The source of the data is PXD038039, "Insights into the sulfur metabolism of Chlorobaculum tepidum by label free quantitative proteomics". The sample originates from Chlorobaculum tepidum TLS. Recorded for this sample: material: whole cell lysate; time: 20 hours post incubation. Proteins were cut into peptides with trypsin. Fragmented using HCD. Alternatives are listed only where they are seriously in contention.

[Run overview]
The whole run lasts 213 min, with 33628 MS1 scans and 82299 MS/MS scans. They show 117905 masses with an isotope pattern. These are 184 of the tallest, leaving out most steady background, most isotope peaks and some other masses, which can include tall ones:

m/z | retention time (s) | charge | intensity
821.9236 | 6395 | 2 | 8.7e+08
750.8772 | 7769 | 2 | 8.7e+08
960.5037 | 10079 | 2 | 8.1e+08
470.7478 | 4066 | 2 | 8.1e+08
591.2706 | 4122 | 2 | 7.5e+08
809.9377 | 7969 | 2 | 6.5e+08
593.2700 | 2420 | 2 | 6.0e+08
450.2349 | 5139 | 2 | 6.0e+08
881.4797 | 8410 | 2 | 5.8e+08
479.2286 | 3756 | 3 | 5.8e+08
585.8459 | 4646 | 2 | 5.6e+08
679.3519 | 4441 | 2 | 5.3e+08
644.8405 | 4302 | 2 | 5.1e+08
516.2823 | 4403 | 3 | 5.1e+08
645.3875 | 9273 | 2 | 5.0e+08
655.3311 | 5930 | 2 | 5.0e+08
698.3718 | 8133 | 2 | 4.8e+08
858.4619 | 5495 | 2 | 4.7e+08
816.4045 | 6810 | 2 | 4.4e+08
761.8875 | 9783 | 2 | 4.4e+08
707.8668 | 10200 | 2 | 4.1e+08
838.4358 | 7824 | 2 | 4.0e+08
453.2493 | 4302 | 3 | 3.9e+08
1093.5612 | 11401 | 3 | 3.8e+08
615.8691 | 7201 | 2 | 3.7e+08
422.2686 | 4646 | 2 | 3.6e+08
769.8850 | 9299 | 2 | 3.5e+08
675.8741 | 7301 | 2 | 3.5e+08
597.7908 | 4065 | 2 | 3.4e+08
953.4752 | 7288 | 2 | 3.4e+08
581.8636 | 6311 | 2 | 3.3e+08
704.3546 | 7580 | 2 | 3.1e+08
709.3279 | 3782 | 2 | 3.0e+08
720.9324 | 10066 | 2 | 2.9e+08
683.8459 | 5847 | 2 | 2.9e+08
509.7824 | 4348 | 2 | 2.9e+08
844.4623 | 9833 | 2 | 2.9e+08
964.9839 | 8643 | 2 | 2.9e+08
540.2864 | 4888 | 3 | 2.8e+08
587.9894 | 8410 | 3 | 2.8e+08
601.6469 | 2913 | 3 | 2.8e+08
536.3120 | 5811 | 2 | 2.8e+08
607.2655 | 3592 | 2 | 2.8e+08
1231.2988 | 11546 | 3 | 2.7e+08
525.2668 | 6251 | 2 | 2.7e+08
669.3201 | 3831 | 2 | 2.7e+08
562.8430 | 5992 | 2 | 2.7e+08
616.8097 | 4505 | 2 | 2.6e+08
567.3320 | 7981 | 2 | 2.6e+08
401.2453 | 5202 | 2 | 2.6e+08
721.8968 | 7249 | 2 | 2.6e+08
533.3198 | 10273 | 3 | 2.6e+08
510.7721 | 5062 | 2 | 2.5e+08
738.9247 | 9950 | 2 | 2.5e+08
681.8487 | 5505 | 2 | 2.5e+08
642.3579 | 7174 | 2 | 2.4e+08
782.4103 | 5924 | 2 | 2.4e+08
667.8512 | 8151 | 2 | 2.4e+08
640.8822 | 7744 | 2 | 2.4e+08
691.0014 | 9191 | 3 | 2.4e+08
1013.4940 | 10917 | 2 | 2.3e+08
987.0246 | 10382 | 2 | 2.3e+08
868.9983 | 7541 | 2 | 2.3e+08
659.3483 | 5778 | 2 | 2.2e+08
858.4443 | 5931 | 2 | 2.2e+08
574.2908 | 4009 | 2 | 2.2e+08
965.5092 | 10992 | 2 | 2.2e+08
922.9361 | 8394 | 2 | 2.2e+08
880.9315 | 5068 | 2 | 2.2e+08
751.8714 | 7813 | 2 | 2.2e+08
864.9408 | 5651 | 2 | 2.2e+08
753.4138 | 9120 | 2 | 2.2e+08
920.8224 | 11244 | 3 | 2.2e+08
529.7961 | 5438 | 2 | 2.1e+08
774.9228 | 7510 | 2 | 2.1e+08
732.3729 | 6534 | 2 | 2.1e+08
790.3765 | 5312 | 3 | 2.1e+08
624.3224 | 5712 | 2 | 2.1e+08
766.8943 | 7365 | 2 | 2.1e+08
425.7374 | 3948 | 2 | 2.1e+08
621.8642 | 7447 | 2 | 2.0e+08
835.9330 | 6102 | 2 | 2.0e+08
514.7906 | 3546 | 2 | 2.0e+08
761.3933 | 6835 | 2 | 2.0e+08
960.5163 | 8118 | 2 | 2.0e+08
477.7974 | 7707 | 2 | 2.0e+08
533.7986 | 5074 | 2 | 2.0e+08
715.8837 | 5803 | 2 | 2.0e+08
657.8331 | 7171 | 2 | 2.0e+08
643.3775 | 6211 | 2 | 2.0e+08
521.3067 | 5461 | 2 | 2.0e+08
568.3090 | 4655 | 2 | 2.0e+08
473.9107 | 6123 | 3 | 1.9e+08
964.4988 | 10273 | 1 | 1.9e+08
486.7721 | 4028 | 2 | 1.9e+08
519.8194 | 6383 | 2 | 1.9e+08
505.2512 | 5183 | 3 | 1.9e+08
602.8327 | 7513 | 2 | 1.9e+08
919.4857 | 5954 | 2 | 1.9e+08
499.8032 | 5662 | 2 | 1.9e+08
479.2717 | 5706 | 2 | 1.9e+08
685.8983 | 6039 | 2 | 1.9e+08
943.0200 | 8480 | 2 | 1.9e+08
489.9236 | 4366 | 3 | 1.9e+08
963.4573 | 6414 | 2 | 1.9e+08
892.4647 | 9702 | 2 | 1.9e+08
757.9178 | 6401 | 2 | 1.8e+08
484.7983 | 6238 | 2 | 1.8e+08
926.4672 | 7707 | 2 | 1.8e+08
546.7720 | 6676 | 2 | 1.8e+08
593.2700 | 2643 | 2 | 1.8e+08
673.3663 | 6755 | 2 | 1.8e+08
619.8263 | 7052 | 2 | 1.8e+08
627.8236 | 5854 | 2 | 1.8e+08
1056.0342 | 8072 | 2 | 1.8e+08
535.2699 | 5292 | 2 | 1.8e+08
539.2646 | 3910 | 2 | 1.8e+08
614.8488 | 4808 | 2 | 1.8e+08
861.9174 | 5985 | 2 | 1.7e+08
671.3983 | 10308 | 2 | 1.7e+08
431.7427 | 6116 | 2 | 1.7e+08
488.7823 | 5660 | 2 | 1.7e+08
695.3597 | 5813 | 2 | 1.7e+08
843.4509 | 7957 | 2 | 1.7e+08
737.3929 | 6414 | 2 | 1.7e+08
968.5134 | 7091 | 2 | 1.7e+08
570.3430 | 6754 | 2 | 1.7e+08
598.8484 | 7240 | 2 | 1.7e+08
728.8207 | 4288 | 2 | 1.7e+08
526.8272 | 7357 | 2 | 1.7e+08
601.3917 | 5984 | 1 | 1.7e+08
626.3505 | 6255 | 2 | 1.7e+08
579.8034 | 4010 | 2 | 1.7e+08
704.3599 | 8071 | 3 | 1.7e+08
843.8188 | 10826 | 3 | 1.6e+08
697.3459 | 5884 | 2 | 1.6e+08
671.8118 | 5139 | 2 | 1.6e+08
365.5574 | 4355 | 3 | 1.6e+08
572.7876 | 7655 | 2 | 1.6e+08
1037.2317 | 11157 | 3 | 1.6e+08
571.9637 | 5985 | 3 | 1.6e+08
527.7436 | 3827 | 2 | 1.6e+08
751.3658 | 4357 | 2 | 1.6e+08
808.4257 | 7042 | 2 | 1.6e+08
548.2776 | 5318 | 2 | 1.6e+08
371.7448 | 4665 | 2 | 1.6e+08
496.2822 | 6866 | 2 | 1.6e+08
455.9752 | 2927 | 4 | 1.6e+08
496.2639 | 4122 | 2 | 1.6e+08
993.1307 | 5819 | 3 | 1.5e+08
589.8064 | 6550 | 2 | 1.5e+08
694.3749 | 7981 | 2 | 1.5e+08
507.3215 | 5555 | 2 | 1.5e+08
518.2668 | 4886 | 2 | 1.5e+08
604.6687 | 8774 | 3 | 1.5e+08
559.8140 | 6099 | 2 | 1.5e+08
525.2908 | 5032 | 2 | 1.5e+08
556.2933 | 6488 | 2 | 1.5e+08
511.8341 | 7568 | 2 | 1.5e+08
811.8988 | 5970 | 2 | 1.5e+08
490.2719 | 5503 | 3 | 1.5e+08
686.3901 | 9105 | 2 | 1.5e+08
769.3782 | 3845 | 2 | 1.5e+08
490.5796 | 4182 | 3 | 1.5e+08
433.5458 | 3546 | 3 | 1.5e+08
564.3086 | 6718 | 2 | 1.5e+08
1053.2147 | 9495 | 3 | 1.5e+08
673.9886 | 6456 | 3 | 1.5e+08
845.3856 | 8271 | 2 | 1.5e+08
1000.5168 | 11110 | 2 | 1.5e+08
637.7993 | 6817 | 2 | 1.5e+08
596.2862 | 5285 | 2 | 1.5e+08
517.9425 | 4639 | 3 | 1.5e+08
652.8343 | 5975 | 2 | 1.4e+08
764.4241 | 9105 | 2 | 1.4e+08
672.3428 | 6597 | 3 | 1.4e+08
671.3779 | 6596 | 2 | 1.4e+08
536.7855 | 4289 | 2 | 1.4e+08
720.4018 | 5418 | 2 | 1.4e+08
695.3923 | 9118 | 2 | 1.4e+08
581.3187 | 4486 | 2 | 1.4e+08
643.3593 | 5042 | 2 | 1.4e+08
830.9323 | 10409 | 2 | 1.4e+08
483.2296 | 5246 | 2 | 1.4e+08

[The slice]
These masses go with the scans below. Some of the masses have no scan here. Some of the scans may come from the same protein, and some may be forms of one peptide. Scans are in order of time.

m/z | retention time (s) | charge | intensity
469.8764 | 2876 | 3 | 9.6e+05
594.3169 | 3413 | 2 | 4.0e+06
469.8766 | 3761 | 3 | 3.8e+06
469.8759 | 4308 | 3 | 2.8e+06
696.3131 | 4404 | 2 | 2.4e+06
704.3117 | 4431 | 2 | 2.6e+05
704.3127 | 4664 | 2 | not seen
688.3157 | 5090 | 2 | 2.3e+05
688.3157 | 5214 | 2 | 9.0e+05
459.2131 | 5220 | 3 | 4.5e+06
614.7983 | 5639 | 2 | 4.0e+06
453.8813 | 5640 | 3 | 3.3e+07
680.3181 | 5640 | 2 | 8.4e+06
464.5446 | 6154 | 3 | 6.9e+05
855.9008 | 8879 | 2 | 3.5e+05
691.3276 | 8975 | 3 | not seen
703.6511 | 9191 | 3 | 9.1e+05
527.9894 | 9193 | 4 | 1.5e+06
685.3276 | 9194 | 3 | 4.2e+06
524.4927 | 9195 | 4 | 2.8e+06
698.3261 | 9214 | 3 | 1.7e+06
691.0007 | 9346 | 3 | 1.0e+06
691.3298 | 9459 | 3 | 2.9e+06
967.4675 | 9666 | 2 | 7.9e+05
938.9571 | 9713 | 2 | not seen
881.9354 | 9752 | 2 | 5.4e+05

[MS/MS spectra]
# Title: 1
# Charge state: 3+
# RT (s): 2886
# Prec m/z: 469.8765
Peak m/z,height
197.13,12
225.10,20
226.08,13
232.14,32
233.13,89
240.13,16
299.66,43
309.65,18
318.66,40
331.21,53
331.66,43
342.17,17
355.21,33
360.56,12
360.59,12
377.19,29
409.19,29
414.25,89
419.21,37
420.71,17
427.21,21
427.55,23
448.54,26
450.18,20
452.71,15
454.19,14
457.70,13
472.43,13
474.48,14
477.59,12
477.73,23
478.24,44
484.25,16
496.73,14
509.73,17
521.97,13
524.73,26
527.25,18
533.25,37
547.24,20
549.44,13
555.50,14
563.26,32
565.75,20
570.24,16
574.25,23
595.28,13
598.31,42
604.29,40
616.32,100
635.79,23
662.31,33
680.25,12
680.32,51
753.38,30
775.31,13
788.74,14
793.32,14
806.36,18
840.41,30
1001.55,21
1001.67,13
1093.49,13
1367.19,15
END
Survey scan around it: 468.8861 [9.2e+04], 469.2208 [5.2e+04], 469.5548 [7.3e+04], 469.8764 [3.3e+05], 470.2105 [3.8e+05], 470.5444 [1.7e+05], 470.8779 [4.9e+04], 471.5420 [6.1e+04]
Fragment ions: 232.14 -> y2 +GR, 331.21 -> y3 +V, 680.32 -> y5 +W[Dioxidation]M, 409.19 -> y6(2+) +H, 452.71 -> y7(2+) +S, 509.73 -> y8(2+) +N, 574.25 -> y9(2+) +E, 197.13 -> b2-CH4SO, 527.25 -> b5-CH4SO, 233.13 -> a2, 448.54 -> p-CH4SO(3+)
Top candidate: M[Oxidation]LENSHW[Dioxidation]MVGR
Assignment confidence: possible, 60%
Lower-ranked matches: M[Oxidation]LENSHWM[Dioxidation]VGR, unlikely, 30%
Too few site-determining ions to place the modification firmly.

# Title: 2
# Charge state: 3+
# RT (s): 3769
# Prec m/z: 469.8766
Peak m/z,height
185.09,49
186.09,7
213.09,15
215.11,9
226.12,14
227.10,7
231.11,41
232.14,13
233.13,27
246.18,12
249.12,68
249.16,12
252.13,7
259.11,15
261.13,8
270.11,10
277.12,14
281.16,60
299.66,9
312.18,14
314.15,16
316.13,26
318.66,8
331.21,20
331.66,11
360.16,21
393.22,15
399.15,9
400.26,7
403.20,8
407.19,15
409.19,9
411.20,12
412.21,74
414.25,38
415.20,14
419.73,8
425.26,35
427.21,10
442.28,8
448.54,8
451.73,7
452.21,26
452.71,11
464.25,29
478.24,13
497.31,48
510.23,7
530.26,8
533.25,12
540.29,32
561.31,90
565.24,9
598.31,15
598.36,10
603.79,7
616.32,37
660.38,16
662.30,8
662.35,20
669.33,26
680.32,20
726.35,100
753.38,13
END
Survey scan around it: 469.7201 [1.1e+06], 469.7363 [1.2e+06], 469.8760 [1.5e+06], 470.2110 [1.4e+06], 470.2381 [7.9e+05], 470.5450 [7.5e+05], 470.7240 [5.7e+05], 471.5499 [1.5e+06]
Fragment ions: 232.14 -> y2 +GR, 331.21 -> y3 +V, 680.32 -> y5 +W[Dioxidation]M, 409.19 -> y6(2+) +H, 452.71 -> y7(2+) +S, 261.13 -> b2 +M[Oxidation]L, 215.11 -> y2-NH3, 565.24 -> y9-H2O(2+), 233.13 -> a2, 448.54 -> p-CH4SO(3+)
Top candidate: M[Oxidation]LENSHW[Dioxidation]MVGR
Assignment confidence: unlikely, 25%
Lower-ranked matches: M[Oxidation]LENSHWM[Dioxidation]VGR, unlikely, 15%
Too few site-determining ions to place the modification firmly.

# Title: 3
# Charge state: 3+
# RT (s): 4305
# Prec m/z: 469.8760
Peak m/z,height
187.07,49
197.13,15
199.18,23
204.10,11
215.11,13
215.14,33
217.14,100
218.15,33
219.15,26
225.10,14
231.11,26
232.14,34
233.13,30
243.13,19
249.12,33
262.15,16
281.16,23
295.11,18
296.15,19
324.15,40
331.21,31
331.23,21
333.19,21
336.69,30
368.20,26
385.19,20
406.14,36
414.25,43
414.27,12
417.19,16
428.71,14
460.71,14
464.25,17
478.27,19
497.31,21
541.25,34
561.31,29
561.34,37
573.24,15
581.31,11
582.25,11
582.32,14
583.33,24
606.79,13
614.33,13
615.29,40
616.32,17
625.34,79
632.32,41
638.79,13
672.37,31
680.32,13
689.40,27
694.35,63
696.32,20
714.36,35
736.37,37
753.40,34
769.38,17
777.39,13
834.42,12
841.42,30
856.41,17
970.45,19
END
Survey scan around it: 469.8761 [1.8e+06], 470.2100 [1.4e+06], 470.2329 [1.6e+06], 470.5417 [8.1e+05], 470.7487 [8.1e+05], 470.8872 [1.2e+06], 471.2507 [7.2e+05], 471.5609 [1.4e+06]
Fragment ions: 232.14 -> y2 +GR, 331.21 -> y3 +V, 696.32 -> y5 +W[Dioxidation]M[Oxidation], 417.19 -> y6(2+) +H, 460.71 -> y7(2+) +S, 582.25 -> y9(2+) +EN, 638.79 -> y10(2+) +L, 215.11 -> y2-NH3, 414.25 -> y4-CH4SO, 231.11 -> y4-NH3(2+), 632.32 -> y5-CH4SO, 769.38 -> y6-CH4SO, 385.19 -> y6-CH4SO(2+), 856.41 -> y7-CH4SO, 428.71 -> y7-CH4SO(2+), 970.45 -> y8-CH4SO, 573.24 -> y9-H2O(2+), 606.79 -> y10-CH4SO(2+), 217.14 -> a2
Top candidate: MLENSHW[Dioxidation]M[Oxidation]VGR
Assignment confidence: likely, 75%

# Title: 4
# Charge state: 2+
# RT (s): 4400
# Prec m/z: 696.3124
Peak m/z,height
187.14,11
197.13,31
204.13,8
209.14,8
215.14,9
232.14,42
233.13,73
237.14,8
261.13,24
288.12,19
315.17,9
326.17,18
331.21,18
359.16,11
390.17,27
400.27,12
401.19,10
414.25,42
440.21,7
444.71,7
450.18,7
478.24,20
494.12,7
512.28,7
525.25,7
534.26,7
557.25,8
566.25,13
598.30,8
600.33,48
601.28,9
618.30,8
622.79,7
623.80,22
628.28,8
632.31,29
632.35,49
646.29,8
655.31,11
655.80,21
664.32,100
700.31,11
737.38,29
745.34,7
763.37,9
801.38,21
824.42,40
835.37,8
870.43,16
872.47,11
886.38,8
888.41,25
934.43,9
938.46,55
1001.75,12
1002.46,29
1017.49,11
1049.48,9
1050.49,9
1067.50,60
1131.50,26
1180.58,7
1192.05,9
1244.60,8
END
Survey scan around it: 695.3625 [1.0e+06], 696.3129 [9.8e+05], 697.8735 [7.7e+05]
Fragment ions: 232.14 -> y2 +GR, 331.21 -> y3 +V, 478.24 -> y4 +M[Oxidation], 664.32 -> y5 +W, 801.38 -> y6 +H, 401.19 -> y6(2+), 888.41 -> y7 +S, 444.71 -> y7(2+), 1002.46 -> y8 +N, 1131.50 -> y9 +E, 566.25 -> y9(2+), 622.79 -> y10(2+) +L, 261.13 -> b2 +M[Oxidation]L, 390.17 -> b3 +E, 414.25 -> y4-CH4SO, 600.33 -> y5-CH4SO, 737.38 -> y6-CH4SO, 824.42 -> y7-CH4SO, 938.46 -> y8-CH4SO, 1067.50 -> y9-CH4SO, 534.26 -> y9-CH4SO(2+), 557.25 -> y9-H2O(2+), 1180.58 -> y10-CH4SO, 197.13 -> b2-CH4SO, 326.17 -> b3-CH4SO, 440.21 -> b4-CH4SO, 233.13 -> a2
Top candidate: M[Oxidation]LENSHWM[Oxidation]VGR
Assignment confidence: confident, 99%

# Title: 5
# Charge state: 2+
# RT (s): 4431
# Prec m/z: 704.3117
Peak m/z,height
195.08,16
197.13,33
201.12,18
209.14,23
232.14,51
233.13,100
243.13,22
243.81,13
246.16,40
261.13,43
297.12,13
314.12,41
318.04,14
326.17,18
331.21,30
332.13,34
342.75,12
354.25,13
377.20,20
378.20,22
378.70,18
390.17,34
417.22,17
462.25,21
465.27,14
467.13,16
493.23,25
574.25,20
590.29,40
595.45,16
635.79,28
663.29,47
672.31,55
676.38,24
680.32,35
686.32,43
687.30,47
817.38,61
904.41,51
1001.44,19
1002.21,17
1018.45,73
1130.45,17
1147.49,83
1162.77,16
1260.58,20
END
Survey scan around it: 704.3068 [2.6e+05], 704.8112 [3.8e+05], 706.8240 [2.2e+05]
Against scan 4, the neutral mass is about 16.00 Da heavier. The peaks in common include scan 4's b2, b3, y2 and y3. Moved by the same mass: scan 4's y5 to 680.32, y6 to 817.38, y7 to 904.41, y8 to 1018.45, y9 to 1147.49.
Fragment ions: 232.14 -> y2 +GR, 331.21 -> y3 +V, 462.25 -> y4 +M, 680.32 -> y5 +W[Dioxidation], 817.38 -> y6 +H, 904.41 -> y7 +S, 1018.45 -> y8 +N, 1147.49 -> y9 +E, 574.25 -> y9(2+), 1260.58 -> y10 +L, 261.13 -> b2 +M[Oxidation]L, 390.17 -> b3 +E, 663.29 -> y5-NH3, 197.13 -> b2-CH4SO, 326.17 -> b3-CH4SO, 233.13 -> a2, 672.31 -> p-CH4SO(2+), 243.13 -> LE internal
Top candidate: M[Oxidation]LENSHW[Dioxidation]MVGR
Assignment confidence: probable, 85%

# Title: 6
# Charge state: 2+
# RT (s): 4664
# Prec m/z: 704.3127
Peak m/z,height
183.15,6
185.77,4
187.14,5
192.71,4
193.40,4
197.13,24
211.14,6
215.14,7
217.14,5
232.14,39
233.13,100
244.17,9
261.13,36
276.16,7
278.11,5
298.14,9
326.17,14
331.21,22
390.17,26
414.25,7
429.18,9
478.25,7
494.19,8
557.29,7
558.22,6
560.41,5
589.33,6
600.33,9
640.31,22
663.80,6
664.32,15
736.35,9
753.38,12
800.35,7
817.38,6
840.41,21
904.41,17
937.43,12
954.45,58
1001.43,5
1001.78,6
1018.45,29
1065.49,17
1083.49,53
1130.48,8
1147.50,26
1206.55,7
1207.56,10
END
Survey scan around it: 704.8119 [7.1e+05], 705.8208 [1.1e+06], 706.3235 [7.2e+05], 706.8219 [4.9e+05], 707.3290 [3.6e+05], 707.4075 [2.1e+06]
The same precursor as scan 5, but 4 min later. The peaks in common include scan 5's b2, b3, y2, y3, y6, y7, y8 and y9.
Fragment ions: 232.14 -> y2 +GR, 331.21 -> y3 +V, 817.38 -> y6 +HW[Dioxidation]M, 904.41 -> y7 +S, 1018.45 -> y8 +N, 1147.50 -> y9 +E, 261.13 -> b2 +M[Oxidation]L, 390.17 -> b3 +E, 800.35 -> y6-NH3, 1001.43 -> y8-NH3, 197.13 -> b2-CH4SO, 326.17 -> b3-CH4SO, 233.13 -> a2
Top candidate: M[Oxidation]LENSHW[Dioxidation]MVGR
Assignment confidence: possible, 60%
Lower-ranked matches: M[Oxidation]LENSHWM[Dioxidation]VGR, unlikely, 30%
Too few site-determining ions to place the modification firmly.

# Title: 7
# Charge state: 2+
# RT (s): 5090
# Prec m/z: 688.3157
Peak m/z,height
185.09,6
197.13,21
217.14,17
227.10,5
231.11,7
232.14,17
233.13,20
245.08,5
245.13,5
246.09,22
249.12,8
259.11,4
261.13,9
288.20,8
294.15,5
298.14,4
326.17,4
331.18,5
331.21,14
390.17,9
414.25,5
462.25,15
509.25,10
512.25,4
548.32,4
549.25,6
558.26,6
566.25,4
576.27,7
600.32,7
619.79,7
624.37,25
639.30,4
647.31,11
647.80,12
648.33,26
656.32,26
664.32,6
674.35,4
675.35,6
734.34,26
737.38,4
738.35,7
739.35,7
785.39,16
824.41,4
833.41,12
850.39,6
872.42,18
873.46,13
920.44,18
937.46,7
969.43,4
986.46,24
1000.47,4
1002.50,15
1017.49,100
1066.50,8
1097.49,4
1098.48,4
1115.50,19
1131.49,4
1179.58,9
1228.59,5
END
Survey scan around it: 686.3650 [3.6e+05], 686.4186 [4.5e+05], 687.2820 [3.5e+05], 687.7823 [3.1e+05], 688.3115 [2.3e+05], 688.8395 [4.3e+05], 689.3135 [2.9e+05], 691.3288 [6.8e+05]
Against scan 4, this peptide measures about 15.99 Da lighter. Recurring here: scan 4's b2, b3, y2 and y3. Shifted by that mass: that scan's y4 to 462.25, y5 to 648.33, y6 to 785.39, y7 to 872.42, y8 to 986.46.
Fragment ions: 232.14 -> y2 +GR, 331.21 -> y3 +V, 462.25 -> y4 +M, 648.33 -> y5 +W, 785.39 -> y6 +H, 872.42 -> y7 +S, 986.46 -> y8 +N, 1115.50 -> y9 +E, 558.26 -> y9(2+), 1228.59 -> y10 +L, 261.13 -> b2 +M[Oxidation]L, 390.17 -> b3 +E, 969.43 -> y8-NH3, 1097.49 -> y9-H2O, 1098.48 -> y9-NH3, 549.25 -> y9-H2O(2+), 197.13 -> b2-CH4SO, 326.17 -> b3-CH4SO, 850.39 -> b7-CH4SO, 233.13 -> a2, 656.32 -> p-CH4SO(2+)
Top candidate: M[Oxidation]LENSHWMVGR
Assignment confidence: confident, 99%
Likely also present: GGMLPSVSASAGGER, 2+, precursor 688.34. Ions: 246.09 -> b3, 576.27 -> y6, 647.31 -> y7, 734.34 -> y8, 833.41 -> y9, 920.44 -> y10, 1017.49 -> y11

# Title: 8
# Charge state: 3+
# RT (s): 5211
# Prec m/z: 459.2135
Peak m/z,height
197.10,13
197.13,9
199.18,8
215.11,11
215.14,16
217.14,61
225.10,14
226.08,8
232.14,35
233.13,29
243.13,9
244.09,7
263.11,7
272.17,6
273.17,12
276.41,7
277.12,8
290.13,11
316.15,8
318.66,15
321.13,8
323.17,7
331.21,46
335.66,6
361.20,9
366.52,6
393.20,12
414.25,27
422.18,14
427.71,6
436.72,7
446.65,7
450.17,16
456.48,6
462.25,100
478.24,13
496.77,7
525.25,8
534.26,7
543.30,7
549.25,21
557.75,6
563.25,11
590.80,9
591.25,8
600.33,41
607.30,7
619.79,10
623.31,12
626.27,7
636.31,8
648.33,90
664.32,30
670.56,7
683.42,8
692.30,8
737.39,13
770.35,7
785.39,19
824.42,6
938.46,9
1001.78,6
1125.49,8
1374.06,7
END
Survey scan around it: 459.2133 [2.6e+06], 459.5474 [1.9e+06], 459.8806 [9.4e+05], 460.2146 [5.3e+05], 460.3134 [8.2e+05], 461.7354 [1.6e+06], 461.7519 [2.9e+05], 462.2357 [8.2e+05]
The same neutral mass as scan 7, in a different charge state, but 2 min later. The peaks in common include that scan's y2, y3, y4, y5 and y6.
Fragment ions: 232.14 -> y2 +GR, 331.21 -> y3 +V, 462.25 -> y4 +M, 648.33 -> y5 +W, 785.39 -> y6 +H, 393.20 -> y6(2+), 436.72 -> y7(2+) +S, 215.11 -> y2-NH3, 316.15 -> y5-NH3(2+), 427.71 -> y7-H2O(2+), 549.25 -> y9-H2O(2+), 197.13 -> b2-CH4SO, 233.13 -> a2, 197.10 -> SH-CO internal, 215.14 -> LE-CO internal, 225.10 -> SH internal, 226.08 -> EN-H2O internal, 243.13 -> LE internal, 244.09 -> EN internal
Top candidate: M[Oxidation]LENSHWMVGR
Assignment confidence: confident, 99%

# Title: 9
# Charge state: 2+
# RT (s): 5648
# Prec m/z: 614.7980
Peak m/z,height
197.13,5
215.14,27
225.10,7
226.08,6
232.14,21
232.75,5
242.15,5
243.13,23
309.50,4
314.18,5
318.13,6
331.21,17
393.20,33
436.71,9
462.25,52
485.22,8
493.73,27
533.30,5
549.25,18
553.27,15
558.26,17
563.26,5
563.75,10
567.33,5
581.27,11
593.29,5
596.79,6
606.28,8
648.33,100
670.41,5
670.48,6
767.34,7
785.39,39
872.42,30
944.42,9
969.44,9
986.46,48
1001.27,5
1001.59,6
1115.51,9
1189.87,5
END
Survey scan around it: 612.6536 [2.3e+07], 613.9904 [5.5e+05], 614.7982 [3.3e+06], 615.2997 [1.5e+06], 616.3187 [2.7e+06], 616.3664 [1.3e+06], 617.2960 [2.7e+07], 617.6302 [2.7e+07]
Relative to scan 7, the neutral mass is about 147.04 Da lighter. Recurring here: scan 7's y3, y4, y5, y6, y7, y8, y9 and y9(2+). Moved by the same mass: that scan's b3 to 243.13 (b2 here).
Fragment ions: 232.14 -> y2 +GR, 331.21 -> y3 +V, 462.25 -> y4 +M, 648.33 -> y5 +W, 785.39 -> y6 +H, 393.20 -> y6(2+), 872.42 -> y7 +S, 436.71 -> y7(2+), 986.46 -> y8 +N, 493.73 -> y8(2+), 1115.51 -> y9 +E, 558.26 -> y9(2+), 243.13 -> b2 +LE, 581.27 -> b5 +NSH, 767.34 -> b6 +W, 314.18 -> y3-NH3, 969.44 -> y8-NH3, 485.22 -> y8-NH3(2+), 549.25 -> y9-H2O(2+), 563.26 -> b5-H2O, 215.14 -> a2, 553.27 -> a5, 606.28 -> p-NH3(2+), 225.10 -> SH internal, 318.13 -> WM internal
Top candidate: LENSHWMVGR
Assignment confidence: confident, 99%

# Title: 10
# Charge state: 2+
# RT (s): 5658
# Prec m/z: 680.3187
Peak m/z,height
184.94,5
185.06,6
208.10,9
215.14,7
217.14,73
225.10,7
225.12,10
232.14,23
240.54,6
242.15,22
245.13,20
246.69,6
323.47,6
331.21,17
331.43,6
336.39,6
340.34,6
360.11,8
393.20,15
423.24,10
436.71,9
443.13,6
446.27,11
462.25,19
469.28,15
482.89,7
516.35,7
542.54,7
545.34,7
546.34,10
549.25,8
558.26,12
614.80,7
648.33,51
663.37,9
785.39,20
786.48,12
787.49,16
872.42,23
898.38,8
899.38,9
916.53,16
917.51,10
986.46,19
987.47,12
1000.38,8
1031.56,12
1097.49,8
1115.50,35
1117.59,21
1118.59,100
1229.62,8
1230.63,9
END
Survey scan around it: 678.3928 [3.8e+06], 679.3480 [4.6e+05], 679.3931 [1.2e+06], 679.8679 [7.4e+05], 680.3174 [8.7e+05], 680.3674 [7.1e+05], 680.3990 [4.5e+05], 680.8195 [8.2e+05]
Compared with scan 7, this peptide measures about 15.99 Da lighter. Recurring here: that scan's y3, y4, y5, y6, y7, y8, y9 and y9(2+). Shifted by that mass: that scan's b2 to 245.13.
Fragment ions: 232.14 -> y2 +GR, 331.21 -> y3 +V, 462.25 -> y4 +M, 648.33 -> y5 +W, 785.39 -> y6 +H, 393.20 -> y6(2+), 872.42 -> y7 +S, 436.71 -> y7(2+), 986.46 -> y8 +N, 1115.50 -> y9 +E, 558.26 -> y9(2+), 614.80 -> y10(2+) +L, 245.13 -> b2 +ML, 898.38 -> b7, 1097.49 -> y9-H2O, 549.25 -> y9-H2O(2+), 217.14 -> a2, 225.10 -> SH internal, 899.38 -> b7+i
Top candidate: MLENSHWMVGR
Assignment confidence: confident, 99%
Likely also present: LQSDELQVASIR, 2+, precursor 679.87. Ions: 242.15 -> b2, 446.27 -> y4, 545.34 -> y5, 786.48 -> y7, 1117.59 -> y10

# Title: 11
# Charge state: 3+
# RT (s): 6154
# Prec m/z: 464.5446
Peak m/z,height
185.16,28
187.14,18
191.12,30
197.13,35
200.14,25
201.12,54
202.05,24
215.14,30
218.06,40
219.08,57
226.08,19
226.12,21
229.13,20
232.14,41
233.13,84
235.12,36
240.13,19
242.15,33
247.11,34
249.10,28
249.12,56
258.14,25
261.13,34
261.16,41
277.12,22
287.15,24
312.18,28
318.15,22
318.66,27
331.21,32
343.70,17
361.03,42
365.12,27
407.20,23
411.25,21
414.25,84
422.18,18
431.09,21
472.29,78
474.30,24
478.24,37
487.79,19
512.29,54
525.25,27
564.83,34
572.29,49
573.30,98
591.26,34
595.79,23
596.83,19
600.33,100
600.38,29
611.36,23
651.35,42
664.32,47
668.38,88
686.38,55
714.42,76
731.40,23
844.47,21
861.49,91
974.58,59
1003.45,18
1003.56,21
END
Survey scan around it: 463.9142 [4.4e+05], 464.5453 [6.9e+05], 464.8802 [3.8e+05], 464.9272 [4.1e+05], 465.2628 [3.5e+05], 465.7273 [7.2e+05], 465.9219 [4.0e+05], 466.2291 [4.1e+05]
Same neutral mass as scan 4, at another charge, but 29 min later. Shared peaks include that scan's b2, y2, y3, y4 and y5.
Fragment ions: 232.14 -> y2 +GR, 331.21 -> y3 +V, 478.24 -> y4 +M[Oxidation], 664.32 -> y5 +W, 261.13 -> b2 +M[Oxidation]L, 414.25 -> y4-CH4SO, 600.33 -> y5-CH4SO, 197.13 -> b2-CH4SO, 233.13 -> a2
Top candidate: M[Oxidation]LENSHWM[Oxidation]VGR
Assignment confidence: probable, 90%
Likely also present: TVAM[Oxidation]IFNKPSLR, 3+, precursor 464.93. Ions: 201.12 -> b2, 472.29 -> y4, 600.38 -> y5, 714.42 -> y6, 861.49 -> y7, 974.58 -> y8

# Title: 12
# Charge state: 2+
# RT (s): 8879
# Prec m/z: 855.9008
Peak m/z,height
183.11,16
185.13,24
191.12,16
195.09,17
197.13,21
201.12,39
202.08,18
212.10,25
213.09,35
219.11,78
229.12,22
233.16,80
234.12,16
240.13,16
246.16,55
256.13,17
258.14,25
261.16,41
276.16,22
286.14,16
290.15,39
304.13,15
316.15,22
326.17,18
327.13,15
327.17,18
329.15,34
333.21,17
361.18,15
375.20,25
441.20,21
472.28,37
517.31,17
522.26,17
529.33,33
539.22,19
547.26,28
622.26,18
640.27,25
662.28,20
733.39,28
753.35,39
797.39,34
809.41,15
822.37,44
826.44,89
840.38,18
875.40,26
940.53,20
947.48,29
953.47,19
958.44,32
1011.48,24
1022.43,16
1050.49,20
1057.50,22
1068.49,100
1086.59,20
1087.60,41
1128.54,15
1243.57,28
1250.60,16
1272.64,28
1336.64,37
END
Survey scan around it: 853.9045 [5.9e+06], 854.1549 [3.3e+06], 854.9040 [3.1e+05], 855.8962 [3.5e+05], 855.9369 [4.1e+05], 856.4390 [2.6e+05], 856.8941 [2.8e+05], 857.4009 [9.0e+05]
Fragment ions: 329.15 -> y2 +FY, 195.09 -> b2 +HG, 539.22 -> b5 +NTE, 640.27 -> b6 +T, 753.35 -> b7 +I, 840.38 -> b8 +S, 953.47 -> b9 +L, 1068.49 -> b10 +D, 622.26 -> b6-H2O, 822.37 -> b8-H2O, 1050.49 -> b10-H2O, 1250.60 -> b12-H2O, 316.15 -> SLD internal
Top candidate: HGNTETISLDISNFY
Assignment confidence: confident, 99%

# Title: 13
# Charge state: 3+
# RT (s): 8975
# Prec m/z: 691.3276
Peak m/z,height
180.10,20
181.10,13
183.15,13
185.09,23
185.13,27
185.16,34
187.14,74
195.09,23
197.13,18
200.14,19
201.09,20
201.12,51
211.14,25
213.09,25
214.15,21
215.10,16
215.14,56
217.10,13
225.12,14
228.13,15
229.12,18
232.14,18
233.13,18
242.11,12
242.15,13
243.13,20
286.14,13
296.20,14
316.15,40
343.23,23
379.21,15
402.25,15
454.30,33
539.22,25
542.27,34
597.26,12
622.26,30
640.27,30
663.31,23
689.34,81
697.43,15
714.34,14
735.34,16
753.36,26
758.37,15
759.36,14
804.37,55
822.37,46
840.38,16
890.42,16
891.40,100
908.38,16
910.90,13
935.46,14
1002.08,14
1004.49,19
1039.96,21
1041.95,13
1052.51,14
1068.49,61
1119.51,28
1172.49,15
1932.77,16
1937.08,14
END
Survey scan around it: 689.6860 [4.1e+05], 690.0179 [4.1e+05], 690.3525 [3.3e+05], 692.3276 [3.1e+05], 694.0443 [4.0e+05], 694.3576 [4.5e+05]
Relative to scan 12, the neutral mass is about 361.17 Da heavier. Recurring here: that scan's b2, b5, b6, b7, b8 and b10.
Fragment ions: 232.14 -> y2 +GR, 379.21 -> y3 +F, 542.27 -> y4 +Y, 689.34 -> y5 +F, 804.37 -> y6 +N[Deamidated], 891.40 -> y7 +S, 1004.49 -> y8 +I, 1119.51 -> y9 +D, 195.09 -> b2 +HG, 539.22 -> b5 +NTE, 640.27 -> b6 +T, 753.36 -> b7 +I, 840.38 -> b8 +S, 1068.49 -> b10 +LD, 758.37 -> y13-H2O(2+), 622.26 -> b6-H2O, 735.34 -> b7-H2O, 822.37 -> b8-H2O, 935.46 -> b9-H2O, 187.14 -> TI-CO internal, 197.13 -> TI-H2O internal, 201.12 -> IS internal, 215.14 -> TI internal, 229.12 -> LD internal, 316.15 -> SLD internal
Top candidate: HGNTETISLDISN[Deamidated]FYFGR
Assignment confidence: confident, 99%

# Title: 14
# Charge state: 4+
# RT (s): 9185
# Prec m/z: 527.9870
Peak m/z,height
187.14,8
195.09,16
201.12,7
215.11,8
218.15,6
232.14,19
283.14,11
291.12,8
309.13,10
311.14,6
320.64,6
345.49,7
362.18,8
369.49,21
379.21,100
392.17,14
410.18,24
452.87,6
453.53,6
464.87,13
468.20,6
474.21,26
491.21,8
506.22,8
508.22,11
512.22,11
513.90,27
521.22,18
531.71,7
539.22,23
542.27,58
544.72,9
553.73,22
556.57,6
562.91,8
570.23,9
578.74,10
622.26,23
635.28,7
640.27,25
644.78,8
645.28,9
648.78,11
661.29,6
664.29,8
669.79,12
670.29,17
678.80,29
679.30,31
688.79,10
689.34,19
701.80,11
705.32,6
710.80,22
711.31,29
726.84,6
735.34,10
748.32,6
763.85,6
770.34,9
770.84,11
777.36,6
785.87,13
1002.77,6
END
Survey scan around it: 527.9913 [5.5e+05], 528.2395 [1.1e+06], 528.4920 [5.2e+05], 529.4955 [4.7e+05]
Against scan 13, the neutral mass is about 36.96 Da heavier. The peaks in common include that scan's b2, b5, b6, y2, y3, y4 and y5.
Fragment ions: 232.14 -> y2 +GR, 379.21 -> y3 +F, 542.27 -> y4 +Y, 689.34 -> y5 +F, 578.74 -> y9(2+), 635.28 -> y10(2+) +L, 678.80 -> y11(2+) +S, 735.34 -> y12(2+) +I, 785.87 -> y13(2+) +T, 195.09 -> b2 +HG, 309.13 -> b3 +N, 410.18 -> b4 +T, 539.22 -> b5 +E, 640.27 -> b6 +T, 320.64 -> b6(2+), 553.73 -> b10(2+), 710.80 -> b13(2+) +ISN, 215.11 -> y2-NH3, 362.18 -> y3-NH3, 570.23 -> y9-NH3(2+), 669.79 -> y11-H2O(2+), 670.29 -> y11-NH3(2+), 777.36 -> y13-NH3(2+), 291.12 -> b3-H2O, 392.17 -> b4-H2O, 622.26 -> b6-H2O, 544.72 -> b10-H2O(2+), 644.78 -> b12-H2O(2+), 701.80 -> b13-H2O(2+), 201.12 -> IS internal, 283.14 -> FY-CO internal, 311.14 -> FY internal, 645.28 -> b12-H2O(2+)+i, 679.30 -> y11(2+)+i, 711.31 -> b13(2+)+i
Top candidate: HGNTETISLDISNFYFGR and a calcium ion in place of two protons (+37.947 Da), position not fixed by the fragments
Assignment confidence: probable, 90%

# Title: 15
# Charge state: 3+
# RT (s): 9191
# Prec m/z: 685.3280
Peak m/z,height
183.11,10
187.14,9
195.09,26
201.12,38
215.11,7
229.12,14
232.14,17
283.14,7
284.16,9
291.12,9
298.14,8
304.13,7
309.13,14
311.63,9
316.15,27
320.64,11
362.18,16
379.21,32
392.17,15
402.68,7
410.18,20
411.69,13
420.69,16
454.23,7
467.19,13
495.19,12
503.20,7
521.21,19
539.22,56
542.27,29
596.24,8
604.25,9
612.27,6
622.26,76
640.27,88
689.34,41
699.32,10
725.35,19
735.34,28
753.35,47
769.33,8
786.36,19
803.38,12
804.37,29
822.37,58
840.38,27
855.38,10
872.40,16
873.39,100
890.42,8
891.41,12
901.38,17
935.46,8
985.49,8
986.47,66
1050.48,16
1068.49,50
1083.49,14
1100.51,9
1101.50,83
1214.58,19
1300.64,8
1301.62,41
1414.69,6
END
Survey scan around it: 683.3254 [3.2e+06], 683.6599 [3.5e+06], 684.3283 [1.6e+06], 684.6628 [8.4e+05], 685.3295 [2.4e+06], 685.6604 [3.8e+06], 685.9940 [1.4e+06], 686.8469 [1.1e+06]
Fragment ions: nothing assigned
Top candidate: no peptide assigned

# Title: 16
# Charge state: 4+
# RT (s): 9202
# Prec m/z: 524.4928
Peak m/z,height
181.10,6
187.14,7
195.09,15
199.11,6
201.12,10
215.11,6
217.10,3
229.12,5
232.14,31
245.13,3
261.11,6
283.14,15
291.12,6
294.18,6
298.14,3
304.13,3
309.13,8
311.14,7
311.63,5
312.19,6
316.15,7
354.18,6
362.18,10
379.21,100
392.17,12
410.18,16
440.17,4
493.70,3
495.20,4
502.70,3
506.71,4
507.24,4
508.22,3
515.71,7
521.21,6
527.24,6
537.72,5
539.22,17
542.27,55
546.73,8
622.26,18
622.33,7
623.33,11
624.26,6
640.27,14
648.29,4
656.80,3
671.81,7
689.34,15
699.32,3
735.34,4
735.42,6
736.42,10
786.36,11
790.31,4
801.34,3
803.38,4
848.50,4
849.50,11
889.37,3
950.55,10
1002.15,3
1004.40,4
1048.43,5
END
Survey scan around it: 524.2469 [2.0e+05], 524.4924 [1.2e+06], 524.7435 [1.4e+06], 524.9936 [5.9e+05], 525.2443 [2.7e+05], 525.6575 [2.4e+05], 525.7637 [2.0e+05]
Against scan 14, this peptide measures about 13.98 Da lighter. The peaks in common include that scan's b3, b4, b5, b6, y2, y3, y4 and y5. Moved by the same mass, divided by the ion's charge: scan 14's b10(2+) to 546.73, y11(2+) to 671.81.
Fragment ions: 232.14 -> y2 +GR, 379.21 -> y3 +F, 542.27 -> y4 +Y, 689.34 -> y5 +F, 803.38 -> y6 +N, 671.81 -> y11(2+), 195.09 -> b2 +HG, 309.13 -> b3 +N, 410.18 -> b4 +T, 539.22 -> b5 +E, 640.27 -> b6 +T, 546.73 -> b10(2+), 215.11 -> y2-NH3, 362.18 -> y3-NH3, 786.36 -> y6-NH3, 291.12 -> b3-H2O, 392.17 -> b4-H2O, 521.21 -> b5-H2O, 261.11 -> b5-H2O(2+), 622.26 -> b6-H2O, 311.63 -> b6-H2O(2+), 735.34 -> b7-H2O, 537.72 -> b10-H2O(2+), 201.12 -> IS internal, 283.14 -> FY-CO internal, 311.14 -> FY internal
Top candidate: HGNTETISLDISNFYFGR + an aluminium ion in place of three protons (+23.958 Da) (site open)
Assignment confidence: probable, 90%

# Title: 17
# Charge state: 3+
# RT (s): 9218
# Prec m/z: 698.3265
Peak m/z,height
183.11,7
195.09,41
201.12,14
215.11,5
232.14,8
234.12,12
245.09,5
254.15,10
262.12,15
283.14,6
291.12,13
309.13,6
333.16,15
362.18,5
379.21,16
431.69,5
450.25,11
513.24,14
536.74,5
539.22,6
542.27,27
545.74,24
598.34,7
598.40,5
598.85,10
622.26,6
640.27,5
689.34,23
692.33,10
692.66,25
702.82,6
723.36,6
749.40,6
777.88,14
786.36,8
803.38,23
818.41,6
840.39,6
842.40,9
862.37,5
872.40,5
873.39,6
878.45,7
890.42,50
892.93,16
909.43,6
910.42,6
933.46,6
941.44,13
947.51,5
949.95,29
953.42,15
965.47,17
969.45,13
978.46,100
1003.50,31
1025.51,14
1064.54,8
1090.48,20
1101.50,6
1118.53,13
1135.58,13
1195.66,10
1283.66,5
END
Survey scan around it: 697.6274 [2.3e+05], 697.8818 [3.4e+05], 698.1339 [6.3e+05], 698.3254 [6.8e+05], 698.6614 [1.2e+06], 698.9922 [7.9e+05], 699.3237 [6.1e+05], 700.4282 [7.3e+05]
Fragment ions: nothing assigned
Top candidate: no reliable match

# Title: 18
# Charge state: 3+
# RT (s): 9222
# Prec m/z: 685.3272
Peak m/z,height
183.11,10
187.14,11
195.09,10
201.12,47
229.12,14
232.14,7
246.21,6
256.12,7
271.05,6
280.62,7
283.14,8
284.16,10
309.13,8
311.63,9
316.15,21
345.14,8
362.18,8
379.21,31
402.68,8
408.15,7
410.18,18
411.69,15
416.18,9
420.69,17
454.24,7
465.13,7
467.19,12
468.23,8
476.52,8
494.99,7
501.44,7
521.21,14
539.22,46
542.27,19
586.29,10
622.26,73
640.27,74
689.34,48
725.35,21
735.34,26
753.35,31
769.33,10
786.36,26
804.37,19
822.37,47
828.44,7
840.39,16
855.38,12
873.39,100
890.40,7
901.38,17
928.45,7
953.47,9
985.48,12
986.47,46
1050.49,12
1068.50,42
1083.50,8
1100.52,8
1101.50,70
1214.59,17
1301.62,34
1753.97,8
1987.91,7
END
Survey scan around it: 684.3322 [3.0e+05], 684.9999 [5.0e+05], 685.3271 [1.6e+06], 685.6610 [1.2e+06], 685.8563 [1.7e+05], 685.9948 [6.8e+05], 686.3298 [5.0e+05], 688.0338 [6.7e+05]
Relative to scan 13, this peptide measures about 18.00 Da lighter. Shared peaks include scan 13's b6, b7, b8, b10, y2, y3, y4 and y5. Moved by the same mass: that scan's y6 to 786.36, y7 to 873.39, y8 to 986.47, y9 to 1101.50.
Fragment ions: 232.14 -> y2 +GR, 379.21 -> y3 +F, 542.27 -> y4 +Y, 689.34 -> y5 +F, 786.36 -> y6 +N[Ammonia-loss], 873.39 -> y7 +S, 986.47 -> y8 +I, 1101.50 -> y9 +D, 1214.59 -> y10 +L, 1301.62 -> y11 +S, 195.09 -> b2 +HG, 309.13 -> b3 +N, 410.18 -> b4 +T, 539.22 -> b5 +E, 640.27 -> b6 +T, 753.35 -> b7 +I, 840.39 -> b8 +S, 420.69 -> b8(2+), 953.47 -> b9 +L, 1068.50 -> b10 +D, 362.18 -> y3-NH3, 769.33 -> y6-NH3, 855.38 -> y7-H2O, 1083.50 -> y9-H2O, 521.21 -> b5-H2O, 622.26 -> b6-H2O, 311.63 -> b6-H2O(2+), 735.34 -> b7-H2O, 822.37 -> b8-H2O, 411.69 -> b8-H2O(2+), 468.23 -> b9-H2O(2+), 1050.49 -> b10-H2O, 725.35 -> a7, 183.11 -> IS-H2O internal, 201.12 -> IS internal, 229.12 -> LD internal, 316.15 -> SLD internal, 345.14 -> NTE internal, 408.15 -> N[Ammonia-loss]FY internal
Top candidate: HGNTETISLDISN[Ammonia-loss]FYFGR
Assignment confidence: likely, 75%

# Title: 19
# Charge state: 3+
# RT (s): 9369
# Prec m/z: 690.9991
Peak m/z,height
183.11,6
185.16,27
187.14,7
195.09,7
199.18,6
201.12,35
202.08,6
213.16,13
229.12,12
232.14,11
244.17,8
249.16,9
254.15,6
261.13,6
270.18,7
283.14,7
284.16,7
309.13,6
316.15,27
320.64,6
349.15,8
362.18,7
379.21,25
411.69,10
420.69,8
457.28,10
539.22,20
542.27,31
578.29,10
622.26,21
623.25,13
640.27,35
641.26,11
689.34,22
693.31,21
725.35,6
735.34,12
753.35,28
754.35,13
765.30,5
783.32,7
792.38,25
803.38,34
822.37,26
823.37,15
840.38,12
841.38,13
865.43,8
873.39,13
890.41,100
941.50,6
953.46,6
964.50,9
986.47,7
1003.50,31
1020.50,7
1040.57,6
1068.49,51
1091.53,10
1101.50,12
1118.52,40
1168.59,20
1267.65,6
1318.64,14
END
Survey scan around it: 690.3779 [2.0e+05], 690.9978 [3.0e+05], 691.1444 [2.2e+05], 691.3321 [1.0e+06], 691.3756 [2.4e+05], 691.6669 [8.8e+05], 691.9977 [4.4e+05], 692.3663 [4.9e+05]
Compared with scan 13, this peptide measures about 0.99 Da lighter. Recurring here: that scan's b6, b7, b8, b10, y2, y3, y4 and y5. Moved by the same mass: scan 13's y6 to 803.38, y7 to 890.41, y8 to 1003.50, y9 to 1118.52.
Fragment ions: 232.14 -> y2 +GR, 379.21 -> y3 +F, 542.27 -> y4 +Y, 689.34 -> y5 +F, 803.38 -> y6 +N, 890.41 -> y7 +S, 1003.50 -> y8 +I, 1118.52 -> y9 +D, 1318.64 -> y11 +SL, 195.09 -> b2 +HG, 309.13 -> b3 +N, 539.22 -> b5 +TE, 640.27 -> b6 +T, 320.64 -> b6(2+), 753.35 -> b7 +I, 840.38 -> b8 +S, 420.69 -> b8(2+), 953.46 -> b9 +L, 1068.49 -> b10 +D, 362.18 -> y3-NH3, 873.39 -> y7-NH3, 986.47 -> y8-NH3, 1101.50 -> y9-NH3, 622.26 -> b6-H2O, 735.34 -> b7-H2O, 822.37 -> b8-H2O, 411.69 -> b8-H2O(2+), 725.35 -> a7, 183.11 -> IS-H2O internal, 201.12 -> IS internal, 202.08 -> SN internal, 229.12 -> LD internal, 316.15 -> SLD internal, 349.15 -> SNF internal
Top candidate: HGNTETISLDISNFYFGR
Assignment confidence: confident, 99%

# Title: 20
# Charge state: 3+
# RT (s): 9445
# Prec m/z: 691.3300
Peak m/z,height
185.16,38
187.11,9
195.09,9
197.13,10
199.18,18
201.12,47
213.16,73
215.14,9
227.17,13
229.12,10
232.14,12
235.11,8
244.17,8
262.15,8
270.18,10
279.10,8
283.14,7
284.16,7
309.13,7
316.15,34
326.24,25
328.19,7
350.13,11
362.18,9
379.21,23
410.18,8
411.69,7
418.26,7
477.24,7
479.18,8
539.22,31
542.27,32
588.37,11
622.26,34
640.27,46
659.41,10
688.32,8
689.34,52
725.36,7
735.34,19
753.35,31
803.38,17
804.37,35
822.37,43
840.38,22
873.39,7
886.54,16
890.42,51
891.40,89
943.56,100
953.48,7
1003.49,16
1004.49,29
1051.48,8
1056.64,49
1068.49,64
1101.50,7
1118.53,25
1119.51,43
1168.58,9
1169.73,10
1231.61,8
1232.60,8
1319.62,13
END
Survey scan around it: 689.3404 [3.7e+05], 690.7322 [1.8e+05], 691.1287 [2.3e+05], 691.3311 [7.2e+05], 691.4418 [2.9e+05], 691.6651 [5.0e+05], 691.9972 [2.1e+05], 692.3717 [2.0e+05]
The same precursor as scan 13, but 8 min later. Shared peaks include scan 13's y2, y3, y4, y5, y6, y7, y8 and y9.
Fragment ions: 232.14 -> y2 +GR, 379.21 -> y3 +F, 542.27 -> y4 +Y, 689.34 -> y5 +F, 804.37 -> y6 +N[Deamidated], 891.40 -> y7 +S, 1004.49 -> y8 +I, 1119.51 -> y9 +D, 1232.60 -> y10 +L, 1319.62 -> y11 +S, 195.09 -> b2 +HG, 309.13 -> b3 +N, 410.18 -> b4 +T, 539.22 -> b5 +E, 640.27 -> b6 +T, 753.35 -> b7 +I, 840.38 -> b8 +S, 953.48 -> b9 +L, 477.24 -> b9(2+), 1068.49 -> b10 +D, 362.18 -> y3-NH3, 873.39 -> y7-H2O, 1101.50 -> y9-H2O, 622.26 -> b6-H2O, 735.34 -> b7-H2O, 822.37 -> b8-H2O, 411.69 -> b8-H2O(2+), 1051.48 -> b10-NH3, 725.36 -> a7, 197.13 -> TI-H2O internal, 201.12 -> IS internal, 215.14 -> TI internal, 229.12 -> LD internal, 316.15 -> SLD internal, 350.13 -> SN[Deamidated]F internal
Top candidate: HGNTETISLDISN[Deamidated]FYFGR
Assignment confidence: probable, 95%

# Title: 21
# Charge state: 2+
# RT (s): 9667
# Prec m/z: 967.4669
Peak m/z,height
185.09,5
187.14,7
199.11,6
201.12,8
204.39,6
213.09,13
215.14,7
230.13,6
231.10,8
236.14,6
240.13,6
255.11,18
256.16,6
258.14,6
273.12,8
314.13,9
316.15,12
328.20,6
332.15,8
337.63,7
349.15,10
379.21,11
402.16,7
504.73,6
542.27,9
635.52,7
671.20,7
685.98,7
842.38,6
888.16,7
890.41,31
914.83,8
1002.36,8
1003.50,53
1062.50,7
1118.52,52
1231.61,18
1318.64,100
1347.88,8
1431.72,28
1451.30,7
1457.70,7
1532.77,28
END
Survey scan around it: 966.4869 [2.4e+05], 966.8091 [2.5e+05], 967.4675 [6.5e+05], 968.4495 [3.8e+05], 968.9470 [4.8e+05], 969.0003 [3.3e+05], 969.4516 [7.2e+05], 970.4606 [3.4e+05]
Relative to scan 19, the neutral mass is about 137.06 Da lighter. The peaks in common include that scan's y3, y4, y7, y8, y9 and y11. Shifted by that mass: that scan's b5 to 402.16 (b4 here).
Fragment ions: 379.21 -> y3 +FGR, 542.27 -> y4 +Y, 890.41 -> y7 +SNF, 1003.50 -> y8 +I, 1118.52 -> y9 +D, 1231.61 -> y10 +L, 1318.64 -> y11 +S, 1431.72 -> y12 +I, 1532.77 -> y13 +T, 273.12 -> b3 +GNT, 402.16 -> b4 +E, 255.11 -> b3-H2O, 187.14 -> TI-CO internal, 201.12 -> IS internal, 213.09 -> TE-H2O internal, 215.14 -> TI internal, 231.10 -> TE internal, 314.13 -> TET-H2O internal, 316.15 -> SLD internal, 332.15 -> TET internal, 349.15 -> SNF internal
Top candidate: GNTETISLDISNFYFGR
Assignment confidence: confident, 99%

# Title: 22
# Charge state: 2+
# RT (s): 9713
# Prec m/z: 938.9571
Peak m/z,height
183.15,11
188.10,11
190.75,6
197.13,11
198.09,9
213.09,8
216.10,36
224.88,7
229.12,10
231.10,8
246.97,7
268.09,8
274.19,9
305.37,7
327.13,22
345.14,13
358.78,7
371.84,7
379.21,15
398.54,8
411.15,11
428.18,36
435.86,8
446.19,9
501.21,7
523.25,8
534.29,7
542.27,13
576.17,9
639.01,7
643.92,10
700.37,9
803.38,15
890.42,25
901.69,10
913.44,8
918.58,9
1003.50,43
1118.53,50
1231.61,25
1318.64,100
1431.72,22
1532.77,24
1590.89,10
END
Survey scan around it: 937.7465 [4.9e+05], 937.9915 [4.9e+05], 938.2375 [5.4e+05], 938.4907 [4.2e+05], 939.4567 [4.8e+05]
Relative to scan 21, the neutral mass is about 57.02 Da lighter. Recurring here: scan 21's y4, y7, y8, y9, y10, y11, y12 and y13. Shifted by that mass: scan 21's b3 to 216.10 (b2 here), b4 to 345.14 (b3 here).
Fragment ions: 379.21 -> y3 +FGR, 542.27 -> y4 +Y, 803.38 -> y6 +NF, 890.42 -> y7 +S, 1003.50 -> y8 +I, 1118.53 -> y9 +D, 1231.61 -> y10 +L, 1318.64 -> y11 +S, 1431.72 -> y12 +I, 1532.77 -> y13 +T, 216.10 -> b2 +NT, 345.14 -> b3 +E, 446.19 -> b4 +T, 198.09 -> b2-H2O, 327.13 -> b3-H2O, 428.18 -> b4-H2O, 188.10 -> a2, 213.09 -> TE-H2O internal, 229.12 -> LD internal, 231.10 -> TE internal
Top candidate: NTETISLDISNFYFGR
Assignment confidence: confident, 99%

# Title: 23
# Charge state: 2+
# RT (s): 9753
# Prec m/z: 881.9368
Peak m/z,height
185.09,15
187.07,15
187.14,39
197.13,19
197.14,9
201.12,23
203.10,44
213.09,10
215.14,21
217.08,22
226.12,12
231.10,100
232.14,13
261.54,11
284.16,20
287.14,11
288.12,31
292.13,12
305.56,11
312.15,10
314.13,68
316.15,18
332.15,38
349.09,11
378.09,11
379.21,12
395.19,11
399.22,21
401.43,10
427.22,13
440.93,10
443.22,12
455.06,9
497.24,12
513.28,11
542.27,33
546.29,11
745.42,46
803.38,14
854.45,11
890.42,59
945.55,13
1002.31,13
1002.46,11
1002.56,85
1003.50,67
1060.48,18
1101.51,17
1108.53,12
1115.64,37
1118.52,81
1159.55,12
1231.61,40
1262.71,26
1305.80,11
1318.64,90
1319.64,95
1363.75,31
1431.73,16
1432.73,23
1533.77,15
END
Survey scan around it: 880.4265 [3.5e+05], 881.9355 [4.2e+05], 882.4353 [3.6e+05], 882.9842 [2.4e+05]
Relative to scan 22, the neutral mass is about 114.04 Da lighter. Shared peaks include that scan's y4, y6, y7, y8, y9, y10, y11 and y12. Moved by the same mass: scan 22's b3 to 231.10 (b2 here), b4 to 332.15 (b3 here).
Fragment ions: 232.14 -> y2 +GR, 379.21 -> y3 +F, 542.27 -> y4 +Y, 803.38 -> y6 +NF, 890.42 -> y7 +S, 1003.50 -> y8 +I, 1118.52 -> y9 +D, 1231.61 -> y10 +L, 1318.64 -> y11 +S, 1431.73 -> y12 +I, 231.10 -> b2 +TE, 332.15 -> b3 +T, 1101.51 -> y9-NH3, 213.09 -> b2-H2O, 314.13 -> b3-H2O, 427.22 -> b4-H2O, 203.10 -> a2, 187.14 -> TI-CO internal, 197.13 -> TI-H2O internal, 201.12 -> IS internal, 215.14 -> TI internal, 316.15 -> SLD internal, 1319.64 -> y11+i, 1432.73 -> y12+i
Top candidate: TETISLDISNFYFGR
Assignment confidence: confident, 99%

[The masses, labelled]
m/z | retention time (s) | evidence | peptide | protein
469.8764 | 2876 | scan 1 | M[Oxidation]LENSHW[Dioxidation]MVGR (site uncertain) | Uncharacterized protein (Q8KBI3)
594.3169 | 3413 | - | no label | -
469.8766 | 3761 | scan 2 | M[Oxidation]LENSHW[Dioxidation]MVGR (only a guess) | Uncharacterized protein (Q8KBI3), if the peptide is right
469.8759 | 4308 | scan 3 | MLENSHW[Dioxidation]M[Oxidation]VGR (uncertain) | Uncharacterized protein (Q8KBI3), if the peptide is right
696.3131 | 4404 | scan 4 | M[Oxidation]LENSHWM[Oxidation]VGR | Uncharacterized protein (Q8KBI3)
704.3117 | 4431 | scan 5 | M[Oxidation]LENSHW[Dioxidation]MVGR | Uncharacterized protein (Q8KBI3)
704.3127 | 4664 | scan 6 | M[Oxidation]LENSHW[Dioxidation]MVGR (site uncertain) | Uncharacterized protein (Q8KBI3)
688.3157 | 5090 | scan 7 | M[Oxidation]LENSHWMVGR | Uncharacterized protein (Q8KBI3)
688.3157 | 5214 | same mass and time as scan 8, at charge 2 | M[Oxidation]LENSHWMVGR | Uncharacterized protein (Q8KBI3)
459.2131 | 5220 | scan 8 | M[Oxidation]LENSHWMVGR | Uncharacterized protein (Q8KBI3)
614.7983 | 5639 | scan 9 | LENSHWMVGR | Uncharacterized protein (Q8KBI3)
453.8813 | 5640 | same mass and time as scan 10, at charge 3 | MLENSHWMVGR | Uncharacterized protein (Q8KBI3)
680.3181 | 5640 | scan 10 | MLENSHWMVGR | Uncharacterized protein (Q8KBI3)
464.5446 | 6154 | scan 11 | M[Oxidation]LENSHWM[Oxidation]VGR | Uncharacterized protein (Q8KBI3)
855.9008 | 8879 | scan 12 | HGNTETISLDISNFY | Uncharacterized protein (Q8KBI3)
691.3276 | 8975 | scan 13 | HGNTETISLDISN[Deamidated]FYFGR | Uncharacterized protein (Q8KBI3)
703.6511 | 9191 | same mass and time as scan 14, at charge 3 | HGNTETISLDISNFYFGR with a calcium ion in place of two protons (+37.947 Da) (unlocalised) | Uncharacterized protein (Q8KBI3)
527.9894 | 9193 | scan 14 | HGNTETISLDISNFYFGR + a calcium ion in place of two protons (+37.947 Da) (site open) | Uncharacterized protein (Q8KBI3)
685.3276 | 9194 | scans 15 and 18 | HGNTETISLDISN[Ammonia-loss]FYFGR (uncertain) | Uncharacterized protein (Q8KBI3), if the peptide is right
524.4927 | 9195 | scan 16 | HGNTETISLDISNFYFGR, carrying an aluminium ion in place of three protons (+23.958 Da) at an undetermined site | Uncharacterized protein (Q8KBI3)
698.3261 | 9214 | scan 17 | no label | -
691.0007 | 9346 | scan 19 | HGNTETISLDISNFYFGR | Uncharacterized protein (Q8KBI3)
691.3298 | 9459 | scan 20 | HGNTETISLDISN[Deamidated]FYFGR | Uncharacterized protein (Q8KBI3)
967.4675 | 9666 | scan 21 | GNTETISLDISNFYFGR | Uncharacterized protein (Q8KBI3)
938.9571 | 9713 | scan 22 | NTETISLDISNFYFGR | Uncharacterized protein (Q8KBI3)
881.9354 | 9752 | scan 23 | TETISLDISNFYFGR | Uncharacterized protein (Q8KBI3)

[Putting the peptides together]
- Scans 1, 4, 5, 6, 7, 8, 9, 10, 11, 12, 13, 14, 16, 19, 20, 21, 22 and 23: 7 peptides of Uncharacterized protein (CT1804, Q8KBI3). These scans cover residues 110-138 of its 386 residues. Scans 2, 3 and 18 may belong here too.